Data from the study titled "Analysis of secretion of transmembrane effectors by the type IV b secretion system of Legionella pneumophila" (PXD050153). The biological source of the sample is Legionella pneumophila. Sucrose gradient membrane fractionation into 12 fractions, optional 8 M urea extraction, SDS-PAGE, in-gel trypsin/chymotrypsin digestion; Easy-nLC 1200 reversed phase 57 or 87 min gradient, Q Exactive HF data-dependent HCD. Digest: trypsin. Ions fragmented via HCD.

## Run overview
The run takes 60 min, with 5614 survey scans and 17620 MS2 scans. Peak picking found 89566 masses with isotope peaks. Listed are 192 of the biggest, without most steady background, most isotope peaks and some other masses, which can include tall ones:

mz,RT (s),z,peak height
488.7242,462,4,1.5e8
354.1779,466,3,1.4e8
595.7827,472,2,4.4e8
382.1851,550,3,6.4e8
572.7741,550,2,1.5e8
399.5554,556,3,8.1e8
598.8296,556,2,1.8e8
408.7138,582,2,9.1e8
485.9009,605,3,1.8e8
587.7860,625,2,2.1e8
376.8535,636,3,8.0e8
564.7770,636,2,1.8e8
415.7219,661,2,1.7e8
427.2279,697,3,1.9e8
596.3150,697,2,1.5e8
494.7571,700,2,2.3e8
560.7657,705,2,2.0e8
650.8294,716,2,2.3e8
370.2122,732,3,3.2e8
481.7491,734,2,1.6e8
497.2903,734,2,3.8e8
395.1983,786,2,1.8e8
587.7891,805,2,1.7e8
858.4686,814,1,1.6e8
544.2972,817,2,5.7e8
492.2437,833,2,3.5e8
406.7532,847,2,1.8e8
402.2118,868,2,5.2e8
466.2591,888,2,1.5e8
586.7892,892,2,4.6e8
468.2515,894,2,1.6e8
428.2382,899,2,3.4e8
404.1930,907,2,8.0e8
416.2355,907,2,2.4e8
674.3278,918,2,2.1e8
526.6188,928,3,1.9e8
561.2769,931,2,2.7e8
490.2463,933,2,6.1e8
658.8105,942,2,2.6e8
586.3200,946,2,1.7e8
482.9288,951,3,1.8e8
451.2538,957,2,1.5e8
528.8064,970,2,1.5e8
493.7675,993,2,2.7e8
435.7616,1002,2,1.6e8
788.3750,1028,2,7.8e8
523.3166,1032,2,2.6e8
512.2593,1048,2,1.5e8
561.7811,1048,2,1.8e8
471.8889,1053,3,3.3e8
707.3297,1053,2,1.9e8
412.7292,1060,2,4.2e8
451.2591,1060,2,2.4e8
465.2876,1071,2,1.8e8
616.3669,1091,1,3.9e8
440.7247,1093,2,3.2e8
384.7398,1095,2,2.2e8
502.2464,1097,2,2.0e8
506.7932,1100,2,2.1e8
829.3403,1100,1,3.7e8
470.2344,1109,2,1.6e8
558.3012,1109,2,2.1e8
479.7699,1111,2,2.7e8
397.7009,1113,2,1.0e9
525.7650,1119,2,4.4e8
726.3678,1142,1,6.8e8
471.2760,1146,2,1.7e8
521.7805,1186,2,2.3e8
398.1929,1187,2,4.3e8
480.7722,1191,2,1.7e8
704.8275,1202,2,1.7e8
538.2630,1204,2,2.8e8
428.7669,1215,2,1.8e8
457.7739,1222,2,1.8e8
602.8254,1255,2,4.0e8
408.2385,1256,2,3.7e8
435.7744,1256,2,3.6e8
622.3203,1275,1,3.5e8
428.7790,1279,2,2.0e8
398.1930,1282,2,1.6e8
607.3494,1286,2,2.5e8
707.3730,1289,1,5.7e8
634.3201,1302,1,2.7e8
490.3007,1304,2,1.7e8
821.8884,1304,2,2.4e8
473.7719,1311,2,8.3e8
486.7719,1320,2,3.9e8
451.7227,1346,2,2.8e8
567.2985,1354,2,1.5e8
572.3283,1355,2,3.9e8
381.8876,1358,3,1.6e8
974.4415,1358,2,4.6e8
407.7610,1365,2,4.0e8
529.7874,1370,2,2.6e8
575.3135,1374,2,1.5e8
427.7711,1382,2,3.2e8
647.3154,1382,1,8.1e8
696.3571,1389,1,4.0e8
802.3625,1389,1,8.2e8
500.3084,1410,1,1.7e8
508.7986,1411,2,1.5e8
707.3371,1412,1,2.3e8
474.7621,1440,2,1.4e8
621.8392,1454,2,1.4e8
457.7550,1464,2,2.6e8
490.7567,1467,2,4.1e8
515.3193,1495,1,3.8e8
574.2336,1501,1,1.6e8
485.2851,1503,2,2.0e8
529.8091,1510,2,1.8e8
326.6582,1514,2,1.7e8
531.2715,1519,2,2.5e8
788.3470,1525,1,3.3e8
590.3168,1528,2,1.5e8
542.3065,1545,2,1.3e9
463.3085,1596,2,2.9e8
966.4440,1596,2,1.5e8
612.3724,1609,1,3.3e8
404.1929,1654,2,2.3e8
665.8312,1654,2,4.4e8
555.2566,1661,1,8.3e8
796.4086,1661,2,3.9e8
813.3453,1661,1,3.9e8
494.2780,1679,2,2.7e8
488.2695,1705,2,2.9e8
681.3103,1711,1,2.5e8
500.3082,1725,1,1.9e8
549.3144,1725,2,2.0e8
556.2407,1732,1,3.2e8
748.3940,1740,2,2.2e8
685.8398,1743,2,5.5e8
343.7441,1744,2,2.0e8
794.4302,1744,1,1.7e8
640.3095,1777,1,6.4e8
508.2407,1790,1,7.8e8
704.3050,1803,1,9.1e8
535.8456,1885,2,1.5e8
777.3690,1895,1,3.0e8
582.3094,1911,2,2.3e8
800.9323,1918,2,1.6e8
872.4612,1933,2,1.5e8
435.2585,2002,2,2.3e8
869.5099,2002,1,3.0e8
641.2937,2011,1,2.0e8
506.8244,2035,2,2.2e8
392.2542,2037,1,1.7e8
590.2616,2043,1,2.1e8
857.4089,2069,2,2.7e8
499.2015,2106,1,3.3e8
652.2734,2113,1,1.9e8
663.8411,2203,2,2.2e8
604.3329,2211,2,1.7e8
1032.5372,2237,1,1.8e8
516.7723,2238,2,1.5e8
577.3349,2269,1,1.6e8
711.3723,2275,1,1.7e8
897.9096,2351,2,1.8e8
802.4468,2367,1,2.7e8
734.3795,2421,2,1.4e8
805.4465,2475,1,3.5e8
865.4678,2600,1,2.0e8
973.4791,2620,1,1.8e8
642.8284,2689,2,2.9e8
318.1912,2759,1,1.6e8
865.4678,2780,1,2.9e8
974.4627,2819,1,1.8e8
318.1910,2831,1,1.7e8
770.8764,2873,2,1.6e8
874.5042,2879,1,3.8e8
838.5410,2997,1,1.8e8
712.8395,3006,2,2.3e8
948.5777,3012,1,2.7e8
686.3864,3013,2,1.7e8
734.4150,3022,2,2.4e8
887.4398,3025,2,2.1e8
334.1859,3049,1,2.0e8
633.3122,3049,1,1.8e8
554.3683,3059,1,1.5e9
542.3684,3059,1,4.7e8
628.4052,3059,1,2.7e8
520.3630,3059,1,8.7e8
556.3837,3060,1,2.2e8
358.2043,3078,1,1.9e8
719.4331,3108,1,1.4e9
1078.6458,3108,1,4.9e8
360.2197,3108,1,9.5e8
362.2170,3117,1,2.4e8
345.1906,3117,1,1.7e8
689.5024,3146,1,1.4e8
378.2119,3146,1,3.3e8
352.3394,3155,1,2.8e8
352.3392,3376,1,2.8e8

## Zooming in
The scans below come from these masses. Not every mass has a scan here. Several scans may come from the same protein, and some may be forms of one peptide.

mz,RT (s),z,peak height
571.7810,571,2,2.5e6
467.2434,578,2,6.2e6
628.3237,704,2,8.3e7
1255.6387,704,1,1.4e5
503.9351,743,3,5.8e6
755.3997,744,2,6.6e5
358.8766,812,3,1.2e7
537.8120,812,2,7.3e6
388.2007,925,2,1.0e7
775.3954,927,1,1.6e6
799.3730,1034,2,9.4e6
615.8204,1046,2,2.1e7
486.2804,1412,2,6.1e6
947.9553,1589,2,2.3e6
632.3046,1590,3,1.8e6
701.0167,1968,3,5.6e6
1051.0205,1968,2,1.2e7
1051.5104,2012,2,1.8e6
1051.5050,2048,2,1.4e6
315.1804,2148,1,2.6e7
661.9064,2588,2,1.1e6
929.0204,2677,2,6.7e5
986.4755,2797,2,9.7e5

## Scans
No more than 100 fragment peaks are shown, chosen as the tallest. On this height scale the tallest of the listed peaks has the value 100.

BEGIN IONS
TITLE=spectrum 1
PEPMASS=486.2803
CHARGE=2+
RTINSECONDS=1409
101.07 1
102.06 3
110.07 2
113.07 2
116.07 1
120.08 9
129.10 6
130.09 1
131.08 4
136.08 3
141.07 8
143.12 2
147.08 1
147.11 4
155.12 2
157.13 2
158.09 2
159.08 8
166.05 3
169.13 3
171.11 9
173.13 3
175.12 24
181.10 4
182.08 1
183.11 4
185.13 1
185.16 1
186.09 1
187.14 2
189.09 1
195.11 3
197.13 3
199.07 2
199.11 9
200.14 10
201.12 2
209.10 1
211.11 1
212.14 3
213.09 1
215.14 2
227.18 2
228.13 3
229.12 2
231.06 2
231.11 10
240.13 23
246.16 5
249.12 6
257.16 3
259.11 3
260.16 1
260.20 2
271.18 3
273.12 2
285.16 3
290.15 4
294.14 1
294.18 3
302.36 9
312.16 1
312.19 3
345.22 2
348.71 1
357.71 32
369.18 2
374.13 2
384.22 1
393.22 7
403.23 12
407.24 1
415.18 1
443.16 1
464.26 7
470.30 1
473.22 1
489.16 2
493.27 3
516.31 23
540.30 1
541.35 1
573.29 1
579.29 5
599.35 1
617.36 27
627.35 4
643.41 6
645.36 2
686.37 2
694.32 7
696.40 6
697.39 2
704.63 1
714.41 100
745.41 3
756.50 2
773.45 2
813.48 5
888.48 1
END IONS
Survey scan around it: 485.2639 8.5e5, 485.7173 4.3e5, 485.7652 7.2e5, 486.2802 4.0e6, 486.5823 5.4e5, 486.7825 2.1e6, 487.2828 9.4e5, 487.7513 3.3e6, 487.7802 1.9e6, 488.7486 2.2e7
Best candidate: GTVPTLIDR (high)
Marked peaks: [(175.12, "y1"), (290.15, "y2"), (403.23, "y3"), (516.31, "y4"), (617.36, "y5"), (714.41, "y6"), (357.71, "y6++"), (813.48, "y7"), (407.24, "y7++"), (159.08, "b2"), (158.09, "y1-NH3"), (273.12, "y2-NH3"), (599.35, "y5-H2O"), (696.40, "y6-H2O"), (697.39, "y6-NH3"), (348.71, "y6-H2O++"), (141.07, "b2-H2O"), (240.13, "b3-H2O"), (131.08, "a2"), (169.13, "int. VP-CO"), (171.11, "int. PT-CO"), (173.13, "int. TV-CO"), (181.10, "int. PT-H2O"), (183.11, "int. TV-H2O"), (187.14, "int. TL-CO"), (197.13, "int. VP"), (199.11, "int. PT"), (201.12, "int. TV"), (215.14, "int. TL"), (227.18, "int. LI"), (229.12, "int. ID"), (294.18, "int. PTL-H2O"), (312.19, "int. PTL"), (540.30, "int. PTLID")]

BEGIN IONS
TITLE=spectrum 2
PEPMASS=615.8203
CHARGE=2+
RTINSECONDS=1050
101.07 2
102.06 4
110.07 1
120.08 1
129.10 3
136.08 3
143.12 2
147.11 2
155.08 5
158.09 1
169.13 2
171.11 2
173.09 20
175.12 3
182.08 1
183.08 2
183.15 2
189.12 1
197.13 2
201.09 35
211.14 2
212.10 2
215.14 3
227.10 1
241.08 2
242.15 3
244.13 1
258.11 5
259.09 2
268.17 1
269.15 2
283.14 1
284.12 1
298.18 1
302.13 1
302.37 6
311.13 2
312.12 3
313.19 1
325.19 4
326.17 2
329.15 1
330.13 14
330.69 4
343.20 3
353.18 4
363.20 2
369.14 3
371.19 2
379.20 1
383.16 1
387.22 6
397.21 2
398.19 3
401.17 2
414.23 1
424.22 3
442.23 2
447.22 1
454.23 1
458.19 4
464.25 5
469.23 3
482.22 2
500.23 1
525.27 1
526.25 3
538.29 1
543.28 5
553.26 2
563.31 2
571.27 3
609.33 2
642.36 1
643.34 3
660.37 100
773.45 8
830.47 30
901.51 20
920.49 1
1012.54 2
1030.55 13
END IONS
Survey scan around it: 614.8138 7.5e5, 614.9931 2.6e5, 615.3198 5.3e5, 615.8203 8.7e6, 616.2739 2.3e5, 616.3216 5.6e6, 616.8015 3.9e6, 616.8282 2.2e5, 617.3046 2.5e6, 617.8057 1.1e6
Best candidate: AEEAGLPVTSTR (high)
Marked peaks: [(175.12, "y1"), (363.20, "y3"), (464.25, "y4"), (563.31, "y5"), (660.37, "y6"), (330.69, "y6++"), (773.45, "y7"), (830.47, "y8"), (901.51, "y9"), (1030.55, "y10"), (201.09, "b2"), (330.13, "b3"), (401.17, "b4"), (458.19, "b5"), (571.27, "b6"), (158.09, "y1-NH3"), (447.22, "y4-NH3"), (642.36, "y6-H2O"), (643.34, "y6-NH3"), (1012.54, "y10-H2O"), (183.08, "b2-H2O"), (312.12, "b3-H2O"), (383.16, "b4-H2O"), (553.26, "b6-H2O"), (173.09, "a2"), (302.13, "a3"), (543.28, "a6"), (143.12, "int. GL-CO"), (169.13, "int. PV-CO"), (171.11, "int. GL"), (183.15, "int. LP-CO"), (197.13, "int. PV"), (211.14, "int. LP"), (241.08, "int. EE-H2O"), (242.15, "int. AGL"), (258.11, "int. EAG"), (259.09, "int. EE"), (268.17, "int. GLP"), (298.18, "int. PVT"), (371.19, "int. EAGL"), (102.06, "immonium E")]

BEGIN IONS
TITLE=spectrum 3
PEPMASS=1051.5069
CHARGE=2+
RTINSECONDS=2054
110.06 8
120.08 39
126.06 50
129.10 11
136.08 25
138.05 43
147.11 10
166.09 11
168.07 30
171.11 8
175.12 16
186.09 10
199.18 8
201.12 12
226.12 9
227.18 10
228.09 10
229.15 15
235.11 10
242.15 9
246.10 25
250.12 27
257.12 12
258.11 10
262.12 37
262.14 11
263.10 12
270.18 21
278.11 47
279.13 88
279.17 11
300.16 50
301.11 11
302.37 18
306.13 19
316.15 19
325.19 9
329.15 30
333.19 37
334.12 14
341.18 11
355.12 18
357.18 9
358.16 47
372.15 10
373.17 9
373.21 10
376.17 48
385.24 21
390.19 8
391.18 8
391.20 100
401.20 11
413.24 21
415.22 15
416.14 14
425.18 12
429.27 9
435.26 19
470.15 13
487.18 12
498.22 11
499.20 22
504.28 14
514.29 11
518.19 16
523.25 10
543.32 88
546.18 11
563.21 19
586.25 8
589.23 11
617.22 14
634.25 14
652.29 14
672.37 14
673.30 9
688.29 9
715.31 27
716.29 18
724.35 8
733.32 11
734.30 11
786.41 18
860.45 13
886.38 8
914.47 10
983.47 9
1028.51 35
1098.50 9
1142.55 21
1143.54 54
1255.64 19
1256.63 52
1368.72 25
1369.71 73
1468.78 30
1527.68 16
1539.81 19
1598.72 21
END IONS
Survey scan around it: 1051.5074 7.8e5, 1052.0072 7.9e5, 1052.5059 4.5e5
Best candidate: FDDNAAVLLN[+0.9840]NQNEPIGTR (high)
Marked peaks: [(175.12, "y1"), (333.19, "y3"), (543.32, "y5"), (672.37, "y6"), (786.41, "y7"), (914.47, "y8"), (1028.51, "y9"), (1143.54, "y10"), (1256.63, "y11"), (1369.71, "y12"), (1468.78, "y13"), (1539.81, "y14"), (263.10, "b2"), (563.21, "b5"), (634.25, "b6"), (733.32, "b7"), (546.18, "b5-NH3"), (617.22, "b6-NH3"), (716.29, "b7-NH3"), (235.11, "a2"), (242.15, "int. AAV"), (257.12, "int. NAA"), (301.11, "int. DNA"), (372.15, "int. QNE"), (416.14, "int. DDNA"), (120.08, "immonium F")]

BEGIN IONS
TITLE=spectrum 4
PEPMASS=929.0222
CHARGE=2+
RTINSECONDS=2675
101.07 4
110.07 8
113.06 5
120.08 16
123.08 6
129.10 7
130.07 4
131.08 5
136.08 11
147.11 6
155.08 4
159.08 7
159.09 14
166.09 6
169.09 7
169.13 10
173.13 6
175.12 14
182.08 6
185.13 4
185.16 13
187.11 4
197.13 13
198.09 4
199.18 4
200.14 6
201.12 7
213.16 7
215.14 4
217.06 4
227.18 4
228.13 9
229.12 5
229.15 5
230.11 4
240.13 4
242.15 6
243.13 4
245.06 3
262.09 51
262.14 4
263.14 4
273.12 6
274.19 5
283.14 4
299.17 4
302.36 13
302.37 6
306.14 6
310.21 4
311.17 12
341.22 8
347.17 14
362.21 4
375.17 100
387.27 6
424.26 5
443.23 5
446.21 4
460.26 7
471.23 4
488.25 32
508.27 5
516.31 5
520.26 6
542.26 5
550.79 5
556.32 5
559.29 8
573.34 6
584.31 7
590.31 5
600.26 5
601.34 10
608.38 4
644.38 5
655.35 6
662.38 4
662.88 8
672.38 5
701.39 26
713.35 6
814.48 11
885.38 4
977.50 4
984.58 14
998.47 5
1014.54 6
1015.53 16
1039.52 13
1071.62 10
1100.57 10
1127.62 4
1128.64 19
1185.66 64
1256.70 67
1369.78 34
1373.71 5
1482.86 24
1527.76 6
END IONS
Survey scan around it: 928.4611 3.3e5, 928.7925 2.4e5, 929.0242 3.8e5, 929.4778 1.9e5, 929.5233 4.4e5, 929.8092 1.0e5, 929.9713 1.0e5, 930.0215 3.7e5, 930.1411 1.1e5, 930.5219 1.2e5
Best candidate: M[+15.9949]NILLAGGSGLIGQELVR (high)
Marked peaks: [(175.12, "y1"), (274.19, "y2"), (387.27, "y3"), (516.31, "y4"), (644.38, "y5"), (701.39, "y6"), (814.48, "y7"), (984.58, "y9"), (1071.62, "y10"), (1128.64, "y11"), (1185.66, "y12"), (1256.70, "y13"), (1369.78, "y14"), (1482.86, "y15"), (262.09, "b2"), (375.17, "b3"), (488.25, "b4"), (601.34, "b5"), (672.38, "b6"), (198.09, "b2-CH4SO"), (245.06, "b2-NH3"), (311.17, "b3-CH4SO"), (424.26, "b4-CH4SO"), (471.23, "b4-NH3"), (584.31, "b5-NH3"), (608.38, "b6-CH4SO"), (655.35, "b6-NH3"), (347.17, "a3"), (460.26, "a4"), (573.34, "a5"), (185.13, "int. LA"), (185.16, "int. LV-CO"), (199.18, "int. IL-CO"), (200.14, "int. NI-CO"), (213.16, "int. LV"), (215.14, "int. EL-CO"), (227.18, "int. IL"), (228.13, "int. NI"), (242.15, "int. LAG"), (243.13, "int. EL"), (273.12, "int. AGGS"), (299.17, "int. IGQ"), (341.22, "int. NIL"), (101.07, "immonium Q")]

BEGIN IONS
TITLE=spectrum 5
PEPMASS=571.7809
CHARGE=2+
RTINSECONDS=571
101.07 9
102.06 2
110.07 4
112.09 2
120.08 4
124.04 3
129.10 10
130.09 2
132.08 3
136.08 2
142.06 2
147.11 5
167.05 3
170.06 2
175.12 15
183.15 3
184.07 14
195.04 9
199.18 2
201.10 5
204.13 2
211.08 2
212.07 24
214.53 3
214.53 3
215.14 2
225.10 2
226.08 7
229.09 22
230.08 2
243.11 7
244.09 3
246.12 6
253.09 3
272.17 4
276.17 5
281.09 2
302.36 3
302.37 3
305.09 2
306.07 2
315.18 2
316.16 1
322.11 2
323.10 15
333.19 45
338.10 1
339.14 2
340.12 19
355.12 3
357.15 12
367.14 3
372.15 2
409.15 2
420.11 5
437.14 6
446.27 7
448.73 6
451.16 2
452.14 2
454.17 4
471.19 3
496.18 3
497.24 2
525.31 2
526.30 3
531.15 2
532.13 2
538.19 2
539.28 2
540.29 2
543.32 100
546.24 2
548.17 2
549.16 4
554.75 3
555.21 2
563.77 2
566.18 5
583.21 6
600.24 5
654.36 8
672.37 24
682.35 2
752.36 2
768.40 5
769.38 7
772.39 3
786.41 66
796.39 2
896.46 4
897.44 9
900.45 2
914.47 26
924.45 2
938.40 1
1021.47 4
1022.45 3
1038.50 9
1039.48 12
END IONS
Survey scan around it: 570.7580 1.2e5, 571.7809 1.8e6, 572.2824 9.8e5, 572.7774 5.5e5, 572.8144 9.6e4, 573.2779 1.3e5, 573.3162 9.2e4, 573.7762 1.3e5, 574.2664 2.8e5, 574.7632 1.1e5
Compared with scan 3, this peptide measures about 959.45 Da lighter. The peaks in common include scan 3's y1, y3, y5, y6, y7 and y8.
Best candidate: NNQNEPIGTR (high)
Marked peaks: [(175.12, "y1"), (276.17, "y2"), (333.19, "y3"), (446.27, "y4"), (543.32, "y5"), (272.17, "y5++"), (672.37, "y6"), (786.41, "y7"), (914.47, "y8"), (229.09, "b2"), (357.15, "b3"), (471.19, "b4"), (600.24, "b5"), (315.18, "y3-H2O"), (316.16, "y3-NH3"), (525.31, "y5-H2O"), (526.30, "y5-NH3"), (654.36, "y6-H2O"), (768.40, "y7-H2O"), (769.38, "y7-NH3"), (896.46, "y8-H2O"), (897.44, "y8-NH3"), (448.73, "y8-H2O++"), (211.08, "b2-H2O"), (212.07, "b2-NH3"), (339.14, "b3-H2O"), (340.12, "b3-NH3"), (454.17, "b4-NH3"), (583.21, "b5-NH3"), (201.10, "a2"), (226.08, "int. NE-H2O"), (243.11, "int. NQ"), (244.09, "int. NE"), (372.15, "int. QNE"), (101.07, "immonium Q"), (102.06, "immonium E"), (112.09, "immonium R-NH3")]

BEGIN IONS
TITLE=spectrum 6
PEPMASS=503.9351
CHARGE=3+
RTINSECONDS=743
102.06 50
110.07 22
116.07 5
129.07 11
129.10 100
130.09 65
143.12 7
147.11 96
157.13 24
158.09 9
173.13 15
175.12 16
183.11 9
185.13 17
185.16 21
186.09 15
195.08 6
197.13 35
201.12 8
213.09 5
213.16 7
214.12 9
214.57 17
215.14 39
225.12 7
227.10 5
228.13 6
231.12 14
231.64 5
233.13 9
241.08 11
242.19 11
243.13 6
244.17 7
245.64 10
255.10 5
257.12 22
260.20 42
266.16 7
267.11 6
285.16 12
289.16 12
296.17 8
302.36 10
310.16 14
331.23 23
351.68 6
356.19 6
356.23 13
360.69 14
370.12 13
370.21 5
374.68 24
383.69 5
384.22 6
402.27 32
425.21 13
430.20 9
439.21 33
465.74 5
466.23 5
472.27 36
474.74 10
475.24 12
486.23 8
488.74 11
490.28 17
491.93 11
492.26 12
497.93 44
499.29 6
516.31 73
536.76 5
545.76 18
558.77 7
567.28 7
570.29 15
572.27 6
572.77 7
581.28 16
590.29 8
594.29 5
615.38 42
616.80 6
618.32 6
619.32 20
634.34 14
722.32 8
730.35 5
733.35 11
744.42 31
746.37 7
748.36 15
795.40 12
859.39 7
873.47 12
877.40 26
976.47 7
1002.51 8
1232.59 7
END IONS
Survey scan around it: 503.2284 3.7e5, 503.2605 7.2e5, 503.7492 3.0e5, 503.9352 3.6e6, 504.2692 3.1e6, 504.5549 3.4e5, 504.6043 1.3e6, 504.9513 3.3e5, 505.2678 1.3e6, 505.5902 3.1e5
Best candidate: EIKHEEEVNAALK (high)
Marked peaks: [(147.11, "y1"), (260.20, "y2"), (331.23, "y3"), (402.27, "y4"), (516.31, "y5"), (615.38, "y6"), (744.42, "y7"), (873.47, "y8"), (1002.51, "y9"), (570.29, "y10++"), (634.34, "y11++"), (243.13, "b2"), (383.69, "b6++"), (590.29, "b10++"), (129.10, "y1-H2O"), (130.09, "y1-NH3"), (242.19, "y2-H2O"), (499.29, "y5-NH3"), (225.12, "b2-H2O"), (490.28, "b4-H2O"), (245.64, "b4-H2O++"), (619.32, "b5-H2O"), (310.16, "b5-H2O++"), (748.36, "b6-H2O"), (374.68, "b6-H2O++"), (877.40, "b7-H2O"), (439.21, "b7-H2O++"), (976.47, "b8-H2O"), (488.74, "b8-H2O++"), (545.76, "b9-H2O++"), (581.28, "b10-H2O++"), (1232.59, "b11-H2O"), (616.80, "b11-H2O++"), (102.06, "a1"), (215.14, "a2"), (497.93, "p-H2O+++"), (157.13, "int. AL-CO"), (158.09, "int. NA-CO"), (185.13, "int. AL"), (186.09, "int. NA"), (214.12, "int. VN"), (257.12, "int. NAA"), (266.16, "int. KH"), (267.11, "int. HE"), (285.16, "int. VNA"), (356.19, "int. VNAA"), (370.21, "int. NAAL"), (110.07, "immonium H")]

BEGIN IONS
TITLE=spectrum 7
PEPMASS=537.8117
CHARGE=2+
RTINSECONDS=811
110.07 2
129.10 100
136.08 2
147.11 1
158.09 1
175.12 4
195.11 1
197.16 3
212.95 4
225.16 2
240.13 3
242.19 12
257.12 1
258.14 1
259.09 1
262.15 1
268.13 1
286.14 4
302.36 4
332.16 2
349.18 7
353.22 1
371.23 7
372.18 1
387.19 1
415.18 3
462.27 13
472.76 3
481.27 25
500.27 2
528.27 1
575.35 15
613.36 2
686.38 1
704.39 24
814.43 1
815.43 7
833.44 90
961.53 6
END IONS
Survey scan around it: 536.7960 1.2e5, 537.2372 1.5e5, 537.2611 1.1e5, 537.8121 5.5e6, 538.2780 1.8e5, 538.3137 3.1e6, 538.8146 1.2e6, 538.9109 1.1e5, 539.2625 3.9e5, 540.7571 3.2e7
Best candidate: IKEEIISSR (high)
Marked peaks: [(175.12, "y1"), (262.15, "y2"), (349.18, "y3"), (462.27, "y4"), (575.35, "y5"), (704.39, "y6"), (833.44, "y7"), (961.53, "y8"), (481.27, "y8++"), (242.19, "b2"), (371.23, "b3"), (500.27, "b4"), (613.36, "b5"), (158.09, "y1-NH3"), (332.16, "y3-NH3"), (686.38, "y6-H2O"), (815.43, "y7-H2O"), (472.76, "y8-NH3++"), (225.16, "b2-NH3"), (353.22, "b3-H2O"), (240.13, "int. KE-H2O"), (258.14, "int. KE"), (259.09, "int. EE"), (372.18, "int. EEI"), (387.19, "int. KEE")]

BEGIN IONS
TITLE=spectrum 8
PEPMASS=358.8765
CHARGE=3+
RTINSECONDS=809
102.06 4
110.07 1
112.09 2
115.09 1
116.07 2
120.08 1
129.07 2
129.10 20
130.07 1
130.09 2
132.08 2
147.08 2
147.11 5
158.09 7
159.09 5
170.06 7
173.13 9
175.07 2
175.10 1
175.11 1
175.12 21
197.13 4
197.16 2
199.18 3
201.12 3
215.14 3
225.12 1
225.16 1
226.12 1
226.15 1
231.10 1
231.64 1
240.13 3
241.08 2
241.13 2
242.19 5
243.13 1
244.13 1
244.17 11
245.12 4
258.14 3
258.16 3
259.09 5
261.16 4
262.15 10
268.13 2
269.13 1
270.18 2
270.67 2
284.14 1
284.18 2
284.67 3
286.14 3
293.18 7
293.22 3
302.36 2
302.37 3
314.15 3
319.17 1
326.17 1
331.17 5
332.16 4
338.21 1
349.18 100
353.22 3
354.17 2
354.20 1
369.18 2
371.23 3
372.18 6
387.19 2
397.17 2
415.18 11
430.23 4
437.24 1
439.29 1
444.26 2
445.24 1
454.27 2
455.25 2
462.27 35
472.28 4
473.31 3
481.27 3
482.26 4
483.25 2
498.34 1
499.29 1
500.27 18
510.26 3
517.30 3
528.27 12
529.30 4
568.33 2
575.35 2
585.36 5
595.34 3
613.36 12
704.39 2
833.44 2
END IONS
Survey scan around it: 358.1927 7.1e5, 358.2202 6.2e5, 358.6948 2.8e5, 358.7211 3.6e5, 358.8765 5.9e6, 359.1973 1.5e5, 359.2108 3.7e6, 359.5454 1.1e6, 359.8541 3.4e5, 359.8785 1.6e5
Same neutral mass as scan 7, at another charge and at about the same time. Recurring here: scan 7's y1, y2, y3, y4, y5, y6, y7 and y8++.
Best candidate: IKEEIISSR (high)
Marked peaks: [(175.12, "y1"), (262.15, "y2"), (349.18, "y3"), (175.10, "y3++"), (462.27, "y4"), (231.64, "y4++"), (575.35, "y5"), (704.39, "y6"), (833.44, "y7"), (481.27, "y8++"), (242.19, "b2"), (371.23, "b3"), (500.27, "b4"), (613.36, "b5"), (158.09, "y1-NH3"), (245.12, "y2-NH3"), (331.17, "y3-H2O"), (332.16, "y3-NH3"), (444.26, "y4-H2O"), (445.24, "y4-NH3"), (225.16, "b2-NH3"), (353.22, "b3-H2O"), (354.20, "b3-NH3"), (482.26, "b4-H2O"), (483.25, "b4-NH3"), (595.34, "b5-H2O"), (472.28, "a4"), (585.36, "a5"), (147.08, "int. SS-CO"), (173.13, "int. IS-CO"), (175.07, "int. SS"), (201.12, "int. IS"), (215.14, "int. EI-CO"), (225.12, "int. EI-H2O"), (231.10, "int. EE-CO"), (240.13, "int. KE-H2O"), (241.08, "int. EE-H2O"), (243.13, "int. EI"), (258.14, "int. KE"), (259.09, "int. EE"), (354.17, "int. EEI-H2O"), (369.18, "int. KEE-H2O"), (372.18, "int. EEI"), (387.19, "int. KEE"), (102.06, "immonium E"), (112.09, "immonium R-NH3")]

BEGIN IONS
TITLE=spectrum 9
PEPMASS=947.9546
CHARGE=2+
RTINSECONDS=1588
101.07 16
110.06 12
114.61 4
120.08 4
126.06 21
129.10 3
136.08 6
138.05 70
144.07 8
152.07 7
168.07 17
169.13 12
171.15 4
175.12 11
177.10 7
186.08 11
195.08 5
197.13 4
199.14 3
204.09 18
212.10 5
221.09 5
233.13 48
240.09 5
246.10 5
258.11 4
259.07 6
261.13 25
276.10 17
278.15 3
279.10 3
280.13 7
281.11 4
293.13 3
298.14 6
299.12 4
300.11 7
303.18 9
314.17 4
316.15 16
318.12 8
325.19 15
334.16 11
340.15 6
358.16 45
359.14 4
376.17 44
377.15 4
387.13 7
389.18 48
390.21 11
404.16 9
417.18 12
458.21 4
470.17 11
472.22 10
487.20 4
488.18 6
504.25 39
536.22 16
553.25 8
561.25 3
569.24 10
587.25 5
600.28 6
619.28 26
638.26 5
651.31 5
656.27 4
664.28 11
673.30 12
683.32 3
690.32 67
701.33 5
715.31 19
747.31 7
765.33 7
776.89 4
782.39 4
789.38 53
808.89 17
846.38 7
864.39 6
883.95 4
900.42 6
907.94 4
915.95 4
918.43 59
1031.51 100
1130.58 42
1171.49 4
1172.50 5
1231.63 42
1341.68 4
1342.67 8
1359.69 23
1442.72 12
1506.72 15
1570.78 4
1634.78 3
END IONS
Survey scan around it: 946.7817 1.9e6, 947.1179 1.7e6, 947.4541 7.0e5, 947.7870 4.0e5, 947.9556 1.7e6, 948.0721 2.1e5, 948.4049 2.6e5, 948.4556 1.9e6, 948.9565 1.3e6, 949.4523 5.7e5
Best candidate: M[+15.9949]IQM[+15.9949]QTVLEVADNSGAR (high)
Marked peaks: [(175.12, "y1"), (303.18, "y3"), (390.21, "y4"), (504.25, "y5"), (619.28, "y6"), (690.32, "y7"), (789.38, "y8"), (918.43, "y9"), (1031.51, "y10"), (1130.58, "y11"), (1231.63, "y12"), (1359.69, "y13"), (1506.72, "y14"), (1634.78, "y15"), (261.13, "b2"), (389.18, "b3"), (536.22, "b4"), (664.28, "b5"), (765.33, "b6"), (864.39, "b7"), (900.42, "y9-H2O"), (1341.68, "y13-H2O"), (1342.67, "y13-NH3"), (1442.72, "y14-CH4SO"), (1570.78, "y15-CH4SO"), (808.89, "y15-H2O++"), (197.13, "b2-CH4SO"), (325.19, "b3-CH4SO"), (472.22, "b4-CH4SO"), (600.28, "b5-CH4SO"), (701.33, "b6-CH4SO"), (747.31, "b6-H2O"), (846.38, "b7-H2O"), (233.13, "a2"), (915.95, "p-CH4SO++"), (276.10, "int. QM[+15.9949]"), (359.14, "int. M[+15.9949]QT-H2O"), (377.15, "int. M[+15.9949]QT"), (404.16, "int. QM[+15.9949]Q"), (101.07, "immonium Q")]

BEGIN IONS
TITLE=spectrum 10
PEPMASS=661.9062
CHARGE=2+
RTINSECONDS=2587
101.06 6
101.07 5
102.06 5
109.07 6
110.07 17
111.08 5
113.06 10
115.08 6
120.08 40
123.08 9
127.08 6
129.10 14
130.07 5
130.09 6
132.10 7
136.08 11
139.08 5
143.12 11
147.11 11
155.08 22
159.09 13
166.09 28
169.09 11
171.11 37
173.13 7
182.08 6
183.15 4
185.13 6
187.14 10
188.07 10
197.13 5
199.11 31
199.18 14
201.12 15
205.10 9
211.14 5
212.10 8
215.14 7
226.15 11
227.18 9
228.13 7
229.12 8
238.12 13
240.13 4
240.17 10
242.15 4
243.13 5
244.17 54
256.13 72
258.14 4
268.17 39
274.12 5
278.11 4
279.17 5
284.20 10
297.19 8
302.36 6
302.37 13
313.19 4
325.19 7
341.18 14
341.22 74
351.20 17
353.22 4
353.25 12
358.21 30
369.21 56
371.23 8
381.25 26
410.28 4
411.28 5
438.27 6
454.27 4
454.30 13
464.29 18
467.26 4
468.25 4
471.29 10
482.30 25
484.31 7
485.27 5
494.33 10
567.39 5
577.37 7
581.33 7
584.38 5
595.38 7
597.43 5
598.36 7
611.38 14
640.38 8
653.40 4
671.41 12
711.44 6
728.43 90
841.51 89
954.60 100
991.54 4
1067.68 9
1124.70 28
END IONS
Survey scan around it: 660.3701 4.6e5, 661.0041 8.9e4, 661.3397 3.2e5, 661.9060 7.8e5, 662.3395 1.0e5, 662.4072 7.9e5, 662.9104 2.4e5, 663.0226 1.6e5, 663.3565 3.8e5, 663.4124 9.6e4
Best candidate: TPGIIIGSLLNPK (high)
Marked peaks: [(147.11, "y1"), (244.17, "y2"), (358.21, "y3"), (471.29, "y4"), (584.38, "y5"), (671.41, "y6"), (728.43, "y7"), (841.51, "y8"), (954.60, "y9"), (1067.68, "y10"), (1124.70, "y11"), (611.38, "y12++"), (199.11, "b2"), (256.13, "b3"), (369.21, "b4"), (482.30, "b5"), (595.38, "b6"), (129.10, "y1-H2O"), (130.09, "y1-NH3"), (226.15, "y2-H2O"), (341.18, "y3-NH3"), (454.27, "y4-NH3"), (238.12, "b3-H2O"), (351.20, "b4-H2O"), (464.29, "b5-H2O"), (577.37, "b6-H2O"), (171.11, "a2"), (228.13, "a3"), (341.22, "a4"), (454.30, "a5"), (567.39, "a6"), (155.08, "int. PG"), (173.13, "int. SL-CO"), (199.18, "int. II-CO"), (201.12, "int. SL"), (212.10, "int. NP"), (227.18, "int. II"), (240.13, "int. IGS-H2O"), (258.14, "int. IGS"), (268.17, "int. PGI"), (284.20, "int. GII"), (325.19, "int. LNP"), (371.23, "int. IIGS"), (381.25, "int. PGII"), (438.27, "int. LLNP"), (494.33, "int. PGIII")]

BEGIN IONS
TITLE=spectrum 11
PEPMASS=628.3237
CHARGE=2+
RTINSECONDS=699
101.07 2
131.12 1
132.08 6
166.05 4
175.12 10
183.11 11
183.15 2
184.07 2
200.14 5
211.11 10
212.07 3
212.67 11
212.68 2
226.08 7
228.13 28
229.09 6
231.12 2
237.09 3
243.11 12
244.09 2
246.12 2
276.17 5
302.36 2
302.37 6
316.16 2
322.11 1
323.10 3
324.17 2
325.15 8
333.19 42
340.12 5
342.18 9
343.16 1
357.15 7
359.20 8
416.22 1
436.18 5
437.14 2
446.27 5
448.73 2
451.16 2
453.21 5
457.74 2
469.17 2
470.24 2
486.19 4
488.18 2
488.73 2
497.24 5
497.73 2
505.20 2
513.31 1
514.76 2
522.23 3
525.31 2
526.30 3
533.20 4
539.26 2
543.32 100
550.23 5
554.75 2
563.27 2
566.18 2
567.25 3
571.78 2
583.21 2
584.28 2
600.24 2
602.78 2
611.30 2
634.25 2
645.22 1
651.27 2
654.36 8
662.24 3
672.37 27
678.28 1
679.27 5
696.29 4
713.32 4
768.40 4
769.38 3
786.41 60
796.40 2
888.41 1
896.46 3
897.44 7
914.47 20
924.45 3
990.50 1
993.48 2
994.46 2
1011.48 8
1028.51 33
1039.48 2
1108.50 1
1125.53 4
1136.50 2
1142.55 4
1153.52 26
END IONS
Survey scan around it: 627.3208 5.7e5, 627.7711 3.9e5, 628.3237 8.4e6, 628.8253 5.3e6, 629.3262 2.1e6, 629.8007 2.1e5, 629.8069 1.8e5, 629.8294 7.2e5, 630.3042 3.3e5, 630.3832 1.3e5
Against scan 5, this peptide measures about 113.09 Da heavier. Shared peaks include that scan's y1, y2, y3, y4, y5, y6, y7 and y8. Moved by the same mass: that scan's b2 to 342.18 (b3 here), b3 to 470.24 (b4 here), b4 to 584.28 (b5 here), b5 to 713.32 (b6 here).
Best candidate: LNNQNEPIGTR (high)
Marked peaks: [(175.12, "y1"), (276.17, "y2"), (333.19, "y3"), (446.27, "y4"), (543.32, "y5"), (672.37, "y6"), (786.41, "y7"), (914.47, "y8"), (457.74, "y8++"), (1028.51, "y9"), (514.76, "y9++"), (1142.55, "y10"), (571.78, "y10++"), (228.13, "b2"), (342.18, "b3"), (470.24, "b4"), (584.28, "b5"), (713.32, "b6"), (316.16, "y3-NH3"), (525.31, "y5-H2O"), (526.30, "y5-NH3"), (654.36, "y6-H2O"), (768.40, "y7-H2O"), (769.38, "y7-NH3"), (896.46, "y8-H2O"), (897.44, "y8-NH3"), (448.73, "y8-H2O++"), (1011.48, "y9-NH3"), (1125.53, "y10-NH3"), (563.27, "y10-NH3++"), (211.11, "b2-NH3"), (324.17, "b3-H2O"), (325.15, "b3-NH3"), (453.21, "b4-NH3"), (567.25, "b5-NH3"), (696.29, "b6-NH3"), (200.14, "a2"), (226.08, "int. NE-H2O"), (229.09, "int. NN"), (243.11, "int. NQ"), (244.09, "int. NE"), (357.15, "int. NNQ"), (486.19, "int. NQNE"), (101.07, "immonium Q")]

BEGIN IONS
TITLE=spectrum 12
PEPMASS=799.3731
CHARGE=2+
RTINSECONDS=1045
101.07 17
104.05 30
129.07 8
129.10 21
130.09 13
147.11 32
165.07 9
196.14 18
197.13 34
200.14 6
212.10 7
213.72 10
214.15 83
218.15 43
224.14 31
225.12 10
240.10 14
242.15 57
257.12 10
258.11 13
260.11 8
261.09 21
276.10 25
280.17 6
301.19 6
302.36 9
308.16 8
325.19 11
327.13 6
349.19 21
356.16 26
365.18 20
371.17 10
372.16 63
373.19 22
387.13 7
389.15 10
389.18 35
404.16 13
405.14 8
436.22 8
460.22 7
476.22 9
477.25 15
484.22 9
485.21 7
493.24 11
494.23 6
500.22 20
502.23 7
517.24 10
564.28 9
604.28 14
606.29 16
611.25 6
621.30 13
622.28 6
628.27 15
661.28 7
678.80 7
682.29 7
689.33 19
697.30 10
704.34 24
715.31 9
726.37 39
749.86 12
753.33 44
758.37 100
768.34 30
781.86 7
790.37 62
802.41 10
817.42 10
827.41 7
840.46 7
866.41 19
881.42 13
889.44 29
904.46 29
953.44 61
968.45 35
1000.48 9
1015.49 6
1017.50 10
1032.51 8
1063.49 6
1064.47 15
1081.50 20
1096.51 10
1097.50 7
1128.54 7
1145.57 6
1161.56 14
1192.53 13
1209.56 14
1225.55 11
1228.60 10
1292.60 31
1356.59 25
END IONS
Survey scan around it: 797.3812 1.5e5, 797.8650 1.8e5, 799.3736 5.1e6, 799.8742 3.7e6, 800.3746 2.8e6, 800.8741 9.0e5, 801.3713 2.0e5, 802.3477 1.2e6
Best candidate: no peptide assigned

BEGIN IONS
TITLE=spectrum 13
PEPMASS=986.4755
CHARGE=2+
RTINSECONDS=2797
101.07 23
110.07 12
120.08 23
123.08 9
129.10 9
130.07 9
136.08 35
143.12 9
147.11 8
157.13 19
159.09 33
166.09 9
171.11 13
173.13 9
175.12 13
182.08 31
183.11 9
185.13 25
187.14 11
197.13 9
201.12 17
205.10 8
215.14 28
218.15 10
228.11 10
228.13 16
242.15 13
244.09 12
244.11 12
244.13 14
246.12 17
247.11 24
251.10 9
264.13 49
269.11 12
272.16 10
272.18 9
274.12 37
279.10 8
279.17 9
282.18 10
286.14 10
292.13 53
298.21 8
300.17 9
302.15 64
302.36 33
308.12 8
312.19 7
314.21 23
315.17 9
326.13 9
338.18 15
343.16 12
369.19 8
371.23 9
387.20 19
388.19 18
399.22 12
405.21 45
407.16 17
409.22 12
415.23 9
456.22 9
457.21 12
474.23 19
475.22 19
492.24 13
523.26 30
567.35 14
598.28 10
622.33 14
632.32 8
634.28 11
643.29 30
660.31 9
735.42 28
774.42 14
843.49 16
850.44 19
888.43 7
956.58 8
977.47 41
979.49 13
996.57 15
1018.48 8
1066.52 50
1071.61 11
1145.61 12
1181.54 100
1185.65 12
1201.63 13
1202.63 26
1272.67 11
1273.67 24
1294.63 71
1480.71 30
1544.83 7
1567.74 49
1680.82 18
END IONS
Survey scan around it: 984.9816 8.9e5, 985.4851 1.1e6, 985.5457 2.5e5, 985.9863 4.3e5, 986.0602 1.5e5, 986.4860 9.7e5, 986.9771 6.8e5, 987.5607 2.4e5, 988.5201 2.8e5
Best candidate: QYLSWIDSEDLVNAYR (high)
Marked peaks: [(175.12, "y1"), (338.18, "y2"), (409.22, "y3"), (523.26, "y4"), (622.33, "y5"), (735.42, "y6"), (850.44, "y7"), (979.49, "y8"), (1066.52, "y9"), (1181.54, "y10"), (1294.63, "y11"), (1480.71, "y12"), (1567.74, "y13"), (1680.82, "y14"), (292.13, "b2"), (405.21, "b3"), (492.24, "b4"), (274.12, "b2-H2O"), (387.20, "b3-H2O"), (388.19, "b3-NH3"), (474.23, "b4-H2O"), (475.22, "b4-NH3"), (660.31, "b5-H2O"), (888.43, "b7-H2O"), (101.07, "a1"), (264.13, "a2"), (977.47, "p-H2O++"), (173.13, "int. LS-CO"), (183.11, "int. LS-H2O"), (201.12, "int. LS"), (272.18, "int. WI-CO"), (300.17, "int. WI"), (136.08, "immonium Y"), (159.09, "immonium W")]

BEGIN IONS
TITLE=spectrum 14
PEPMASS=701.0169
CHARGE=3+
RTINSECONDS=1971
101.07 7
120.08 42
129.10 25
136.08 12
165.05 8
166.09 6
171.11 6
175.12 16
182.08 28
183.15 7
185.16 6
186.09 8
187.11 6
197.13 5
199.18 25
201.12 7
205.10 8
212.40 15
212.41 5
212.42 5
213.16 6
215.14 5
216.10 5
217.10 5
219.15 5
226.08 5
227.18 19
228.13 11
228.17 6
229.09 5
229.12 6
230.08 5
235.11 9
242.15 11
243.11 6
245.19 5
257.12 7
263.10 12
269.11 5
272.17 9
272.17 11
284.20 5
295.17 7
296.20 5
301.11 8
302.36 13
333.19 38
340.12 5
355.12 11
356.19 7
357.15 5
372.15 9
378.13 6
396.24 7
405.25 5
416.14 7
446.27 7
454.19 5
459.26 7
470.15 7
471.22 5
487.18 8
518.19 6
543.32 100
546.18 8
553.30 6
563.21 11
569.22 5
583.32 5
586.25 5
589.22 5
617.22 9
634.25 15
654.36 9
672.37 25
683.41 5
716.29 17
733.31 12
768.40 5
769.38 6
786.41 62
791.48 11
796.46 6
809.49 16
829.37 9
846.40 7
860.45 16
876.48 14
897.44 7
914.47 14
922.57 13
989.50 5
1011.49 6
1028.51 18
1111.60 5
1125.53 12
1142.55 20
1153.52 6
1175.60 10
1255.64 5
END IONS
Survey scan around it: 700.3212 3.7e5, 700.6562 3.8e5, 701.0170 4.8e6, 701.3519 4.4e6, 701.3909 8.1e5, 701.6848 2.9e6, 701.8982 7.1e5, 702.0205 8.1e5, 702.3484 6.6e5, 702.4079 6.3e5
Compared with scan 3, this peptide measures about 0.97 Da lighter. The peaks in common include scan 3's b7, y1, y3, y5, y6, y7, y8 and y9. Moved by the same mass: that scan's y10 to 1142.55, y11 to 1255.64.
Best candidate: FDDNAAVLLNNQNEPIGTR (high)
Marked peaks: [(175.12, "y1"), (333.19, "y3"), (446.27, "y4"), (543.32, "y5"), (272.17, "y5++"), (672.37, "y6"), (786.41, "y7"), (914.47, "y8"), (1028.51, "y9"), (1142.55, "y10"), (1255.64, "y11"), (263.10, "b2"), (378.13, "b3"), (563.21, "b5"), (634.25, "b6"), (733.31, "b7"), (846.40, "b8"), (654.36, "y6-H2O"), (768.40, "y7-H2O"), (769.38, "y7-NH3"), (897.44, "y8-NH3"), (1011.49, "y9-NH3"), (1125.53, "y10-NH3"), (546.18, "b5-NH3"), (617.22, "b6-NH3"), (716.29, "b7-NH3"), (829.37, "b8-NH3"), (235.11, "a2"), (171.11, "int. AV"), (185.16, "int. VL-CO"), (186.09, "int. NA"), (199.18, "int. LL-CO"), (213.16, "int. VL"), (227.18, "int. LL"), (228.13, "int. LN"), (229.09, "int. NN"), (230.08, "int. DN"), (242.15, "int. AAV"), (243.11, "int. NQ"), (257.12, "int. NAA"), (284.20, "int. AVL"), (301.11, "int. DNA"), (356.19, "int. NAAV"), (357.15, "int. NNQ"), (372.15, "int. QNE"), (416.14, "int. DDNA"), (101.07, "immonium Q"), (120.08, "immonium F")]

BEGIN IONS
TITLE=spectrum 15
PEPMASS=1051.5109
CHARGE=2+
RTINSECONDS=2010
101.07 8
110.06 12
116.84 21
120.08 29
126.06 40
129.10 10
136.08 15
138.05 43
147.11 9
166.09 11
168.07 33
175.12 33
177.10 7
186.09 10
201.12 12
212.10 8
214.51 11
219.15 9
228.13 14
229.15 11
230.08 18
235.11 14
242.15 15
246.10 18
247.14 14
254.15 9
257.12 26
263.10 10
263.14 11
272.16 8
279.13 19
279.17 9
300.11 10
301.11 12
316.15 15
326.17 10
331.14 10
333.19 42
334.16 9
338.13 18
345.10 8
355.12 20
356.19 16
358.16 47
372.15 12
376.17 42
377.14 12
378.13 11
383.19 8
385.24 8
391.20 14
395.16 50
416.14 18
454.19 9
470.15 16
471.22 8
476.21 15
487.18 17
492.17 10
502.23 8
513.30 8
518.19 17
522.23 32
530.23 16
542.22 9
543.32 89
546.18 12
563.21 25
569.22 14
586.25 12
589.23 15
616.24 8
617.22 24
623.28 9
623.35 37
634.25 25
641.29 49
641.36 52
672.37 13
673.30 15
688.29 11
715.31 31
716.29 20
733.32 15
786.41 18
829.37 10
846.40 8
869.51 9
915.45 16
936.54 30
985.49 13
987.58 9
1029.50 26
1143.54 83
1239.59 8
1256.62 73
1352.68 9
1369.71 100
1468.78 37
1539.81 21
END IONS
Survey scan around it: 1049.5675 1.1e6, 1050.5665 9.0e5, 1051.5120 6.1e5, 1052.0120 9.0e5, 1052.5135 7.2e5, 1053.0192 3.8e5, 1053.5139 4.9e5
The same precursor as scan 3. A modification may sit on another residue here, which would move the fragments between the two sites. The peaks in common include that scan's y5, y6, y7, y10, y11, y12, y13 and y14.
Best candidate: FDDNAAVLLNNQ[+0.9840]NEPIGTR (fairly high)
Marked peaks: [(175.12, "y1"), (333.19, "y3"), (543.32, "y5"), (672.37, "y6"), (786.41, "y7"), (915.45, "y8"), (1029.50, "y9"), (1143.54, "y10"), (1256.62, "y11"), (1369.71, "y12"), (1468.78, "y13"), (1539.81, "y14"), (263.10, "b2"), (378.13, "b3"), (492.17, "b4"), (563.21, "b5"), (634.25, "b6"), (733.32, "b7"), (846.40, "b8"), (1239.59, "y11-NH3"), (1352.68, "y12-NH3"), (546.18, "b5-NH3"), (616.24, "b6-H2O"), (617.22, "b6-NH3"), (716.29, "b7-NH3"), (829.37, "b8-NH3"), (235.11, "a2"), (186.09, "int. NA"), (228.13, "int. LN"), (230.08, "int. DN"), (242.15, "int. AAV"), (254.15, "int. IGT-H2O"), (257.12, "int. NAA"), (272.16, "int. IGT"), (301.11, "int. DNA"), (345.10, "int. DDN"), (356.19, "int. NAAV"), (372.15, "int. DNAA"), (416.14, "int. DDNA"), (471.22, "int. LNNQ[+0.9840]"), (487.18, "int. NQ[+0.9840]NE"), (120.08, "immonium F")]

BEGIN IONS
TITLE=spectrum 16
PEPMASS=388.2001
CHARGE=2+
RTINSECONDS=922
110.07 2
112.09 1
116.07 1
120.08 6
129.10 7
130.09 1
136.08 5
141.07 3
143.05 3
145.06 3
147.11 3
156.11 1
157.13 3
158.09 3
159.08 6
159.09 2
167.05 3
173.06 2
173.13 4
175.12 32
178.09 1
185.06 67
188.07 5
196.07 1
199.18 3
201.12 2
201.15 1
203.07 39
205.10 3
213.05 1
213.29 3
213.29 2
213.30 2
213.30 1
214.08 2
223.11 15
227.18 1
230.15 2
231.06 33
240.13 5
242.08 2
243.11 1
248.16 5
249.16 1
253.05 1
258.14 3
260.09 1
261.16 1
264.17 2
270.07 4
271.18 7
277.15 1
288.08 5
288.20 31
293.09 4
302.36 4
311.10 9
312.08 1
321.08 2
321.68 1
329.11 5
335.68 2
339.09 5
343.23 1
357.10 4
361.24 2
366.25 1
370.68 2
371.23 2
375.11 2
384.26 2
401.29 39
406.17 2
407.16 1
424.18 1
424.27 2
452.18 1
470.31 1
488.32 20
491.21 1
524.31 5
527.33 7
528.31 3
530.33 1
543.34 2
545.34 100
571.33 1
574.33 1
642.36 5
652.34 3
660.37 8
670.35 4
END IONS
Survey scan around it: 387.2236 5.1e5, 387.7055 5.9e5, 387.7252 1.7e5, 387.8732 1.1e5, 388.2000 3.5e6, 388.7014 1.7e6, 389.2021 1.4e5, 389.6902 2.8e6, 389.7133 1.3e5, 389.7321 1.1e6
Best candidate: DDGSLIR (high)
Marked peaks: [(175.12, "y1"), (288.20, "y2"), (401.29, "y3"), (488.32, "y4"), (545.34, "y5"), (660.37, "y6"), (231.06, "b2"), (288.08, "b3"), (375.11, "b4"), (158.09, "y1-NH3"), (271.18, "y2-NH3"), (384.26, "y3-NH3"), (470.31, "y4-H2O"), (527.33, "y5-H2O"), (528.31, "y5-NH3"), (264.17, "y5-H2O++"), (642.36, "y6-H2O"), (321.68, "y6-H2O++"), (213.05, "b2-H2O"), (270.07, "b3-H2O"), (357.10, "b4-H2O"), (203.07, "a2"), (260.09, "a3"), (145.06, "int. GS"), (173.06, "int. DG"), (173.13, "int. SL-CO"), (199.18, "int. LI-CO"), (201.12, "int. SL"), (227.18, "int. LI"), (240.13, "int. GSL-H2O"), (258.14, "int. GSL"), (371.23, "int. GSLI"), (112.09, "immonium R-NH3")]

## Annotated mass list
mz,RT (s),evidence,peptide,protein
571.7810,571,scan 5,NNQNEPIGTR,rplN
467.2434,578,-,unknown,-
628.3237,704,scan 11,LNNQNEPIGTR,rplN
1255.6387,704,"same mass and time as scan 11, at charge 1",LNNQNEPIGTR,rplN
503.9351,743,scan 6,EIKHEEEVNAALK,M20/M25/M40 family metallo-hydrolase (A0AAN5PGI4)
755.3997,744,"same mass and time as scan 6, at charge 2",EIKHEEEVNAALK,M20/M25/M40 family metallo-hydrolase (A0AAN5PGI4)
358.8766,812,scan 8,IKEEIISSR,TIGR01777 family protein (A0AAN5PHJ7)
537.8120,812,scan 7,IKEEIISSR,TIGR01777 family protein (A0AAN5PHJ7)
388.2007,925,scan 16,DDGSLIR,rplN
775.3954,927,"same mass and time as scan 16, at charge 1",DDGSLIR,rplN
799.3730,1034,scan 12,unknown,-
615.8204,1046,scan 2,AEEAGLPVTSTR,TIGR01777 family protein (A0AAN5PHJ7)
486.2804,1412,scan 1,GTVPTLIDR,sspA
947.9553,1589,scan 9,M[+15.9949]IQM[+15.9949]QTVLEVADNSGAR,rplN
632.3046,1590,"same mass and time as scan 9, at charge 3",M[+15.9949]IQM[+15.9949]QTVLEVADNSGAR,rplN
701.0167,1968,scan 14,FDDNAAVLLNNQNEPIGTR,rplN
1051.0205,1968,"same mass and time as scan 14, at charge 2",FDDNAAVLLNNQNEPIGTR,rplN
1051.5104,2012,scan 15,FDDNAAVLLNNQ[+0.9840]NEPIGTR,rplN
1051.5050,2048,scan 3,FDDNAAVLLN[+0.9840]NQNEPIGTR,rplN
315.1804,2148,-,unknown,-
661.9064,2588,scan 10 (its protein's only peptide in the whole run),TPGIIIGSLLNPK,SidG (Q6RCQ5) (rests on one peptide)
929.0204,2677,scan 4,M[+15.9949]NILLAGGSGLIGQELVR,TIGR01777 family protein (A0AAN5PHJ7)
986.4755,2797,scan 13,QYLSWIDSEDLVNAYR,TIGR01777 family protein (A0AAN5PHJ7)

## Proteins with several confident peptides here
- Scans 2, 4, 7, 8 and 13: 4 peptides of TIGR01777 family protein (JBJ86_10590, A0AAN5PHJ7). These scans cover residues 1-18, 80-88, 157-168 and 200-215 of its 307 residues.
- Scans 3, 5, 9, 11, 14, 15 and 16: 5 peptides of Large ribosomal subunit protein uL14 (rplN, Q5ZYN3). These scans cover residues 1-17 and 72-97 of its 121 residues.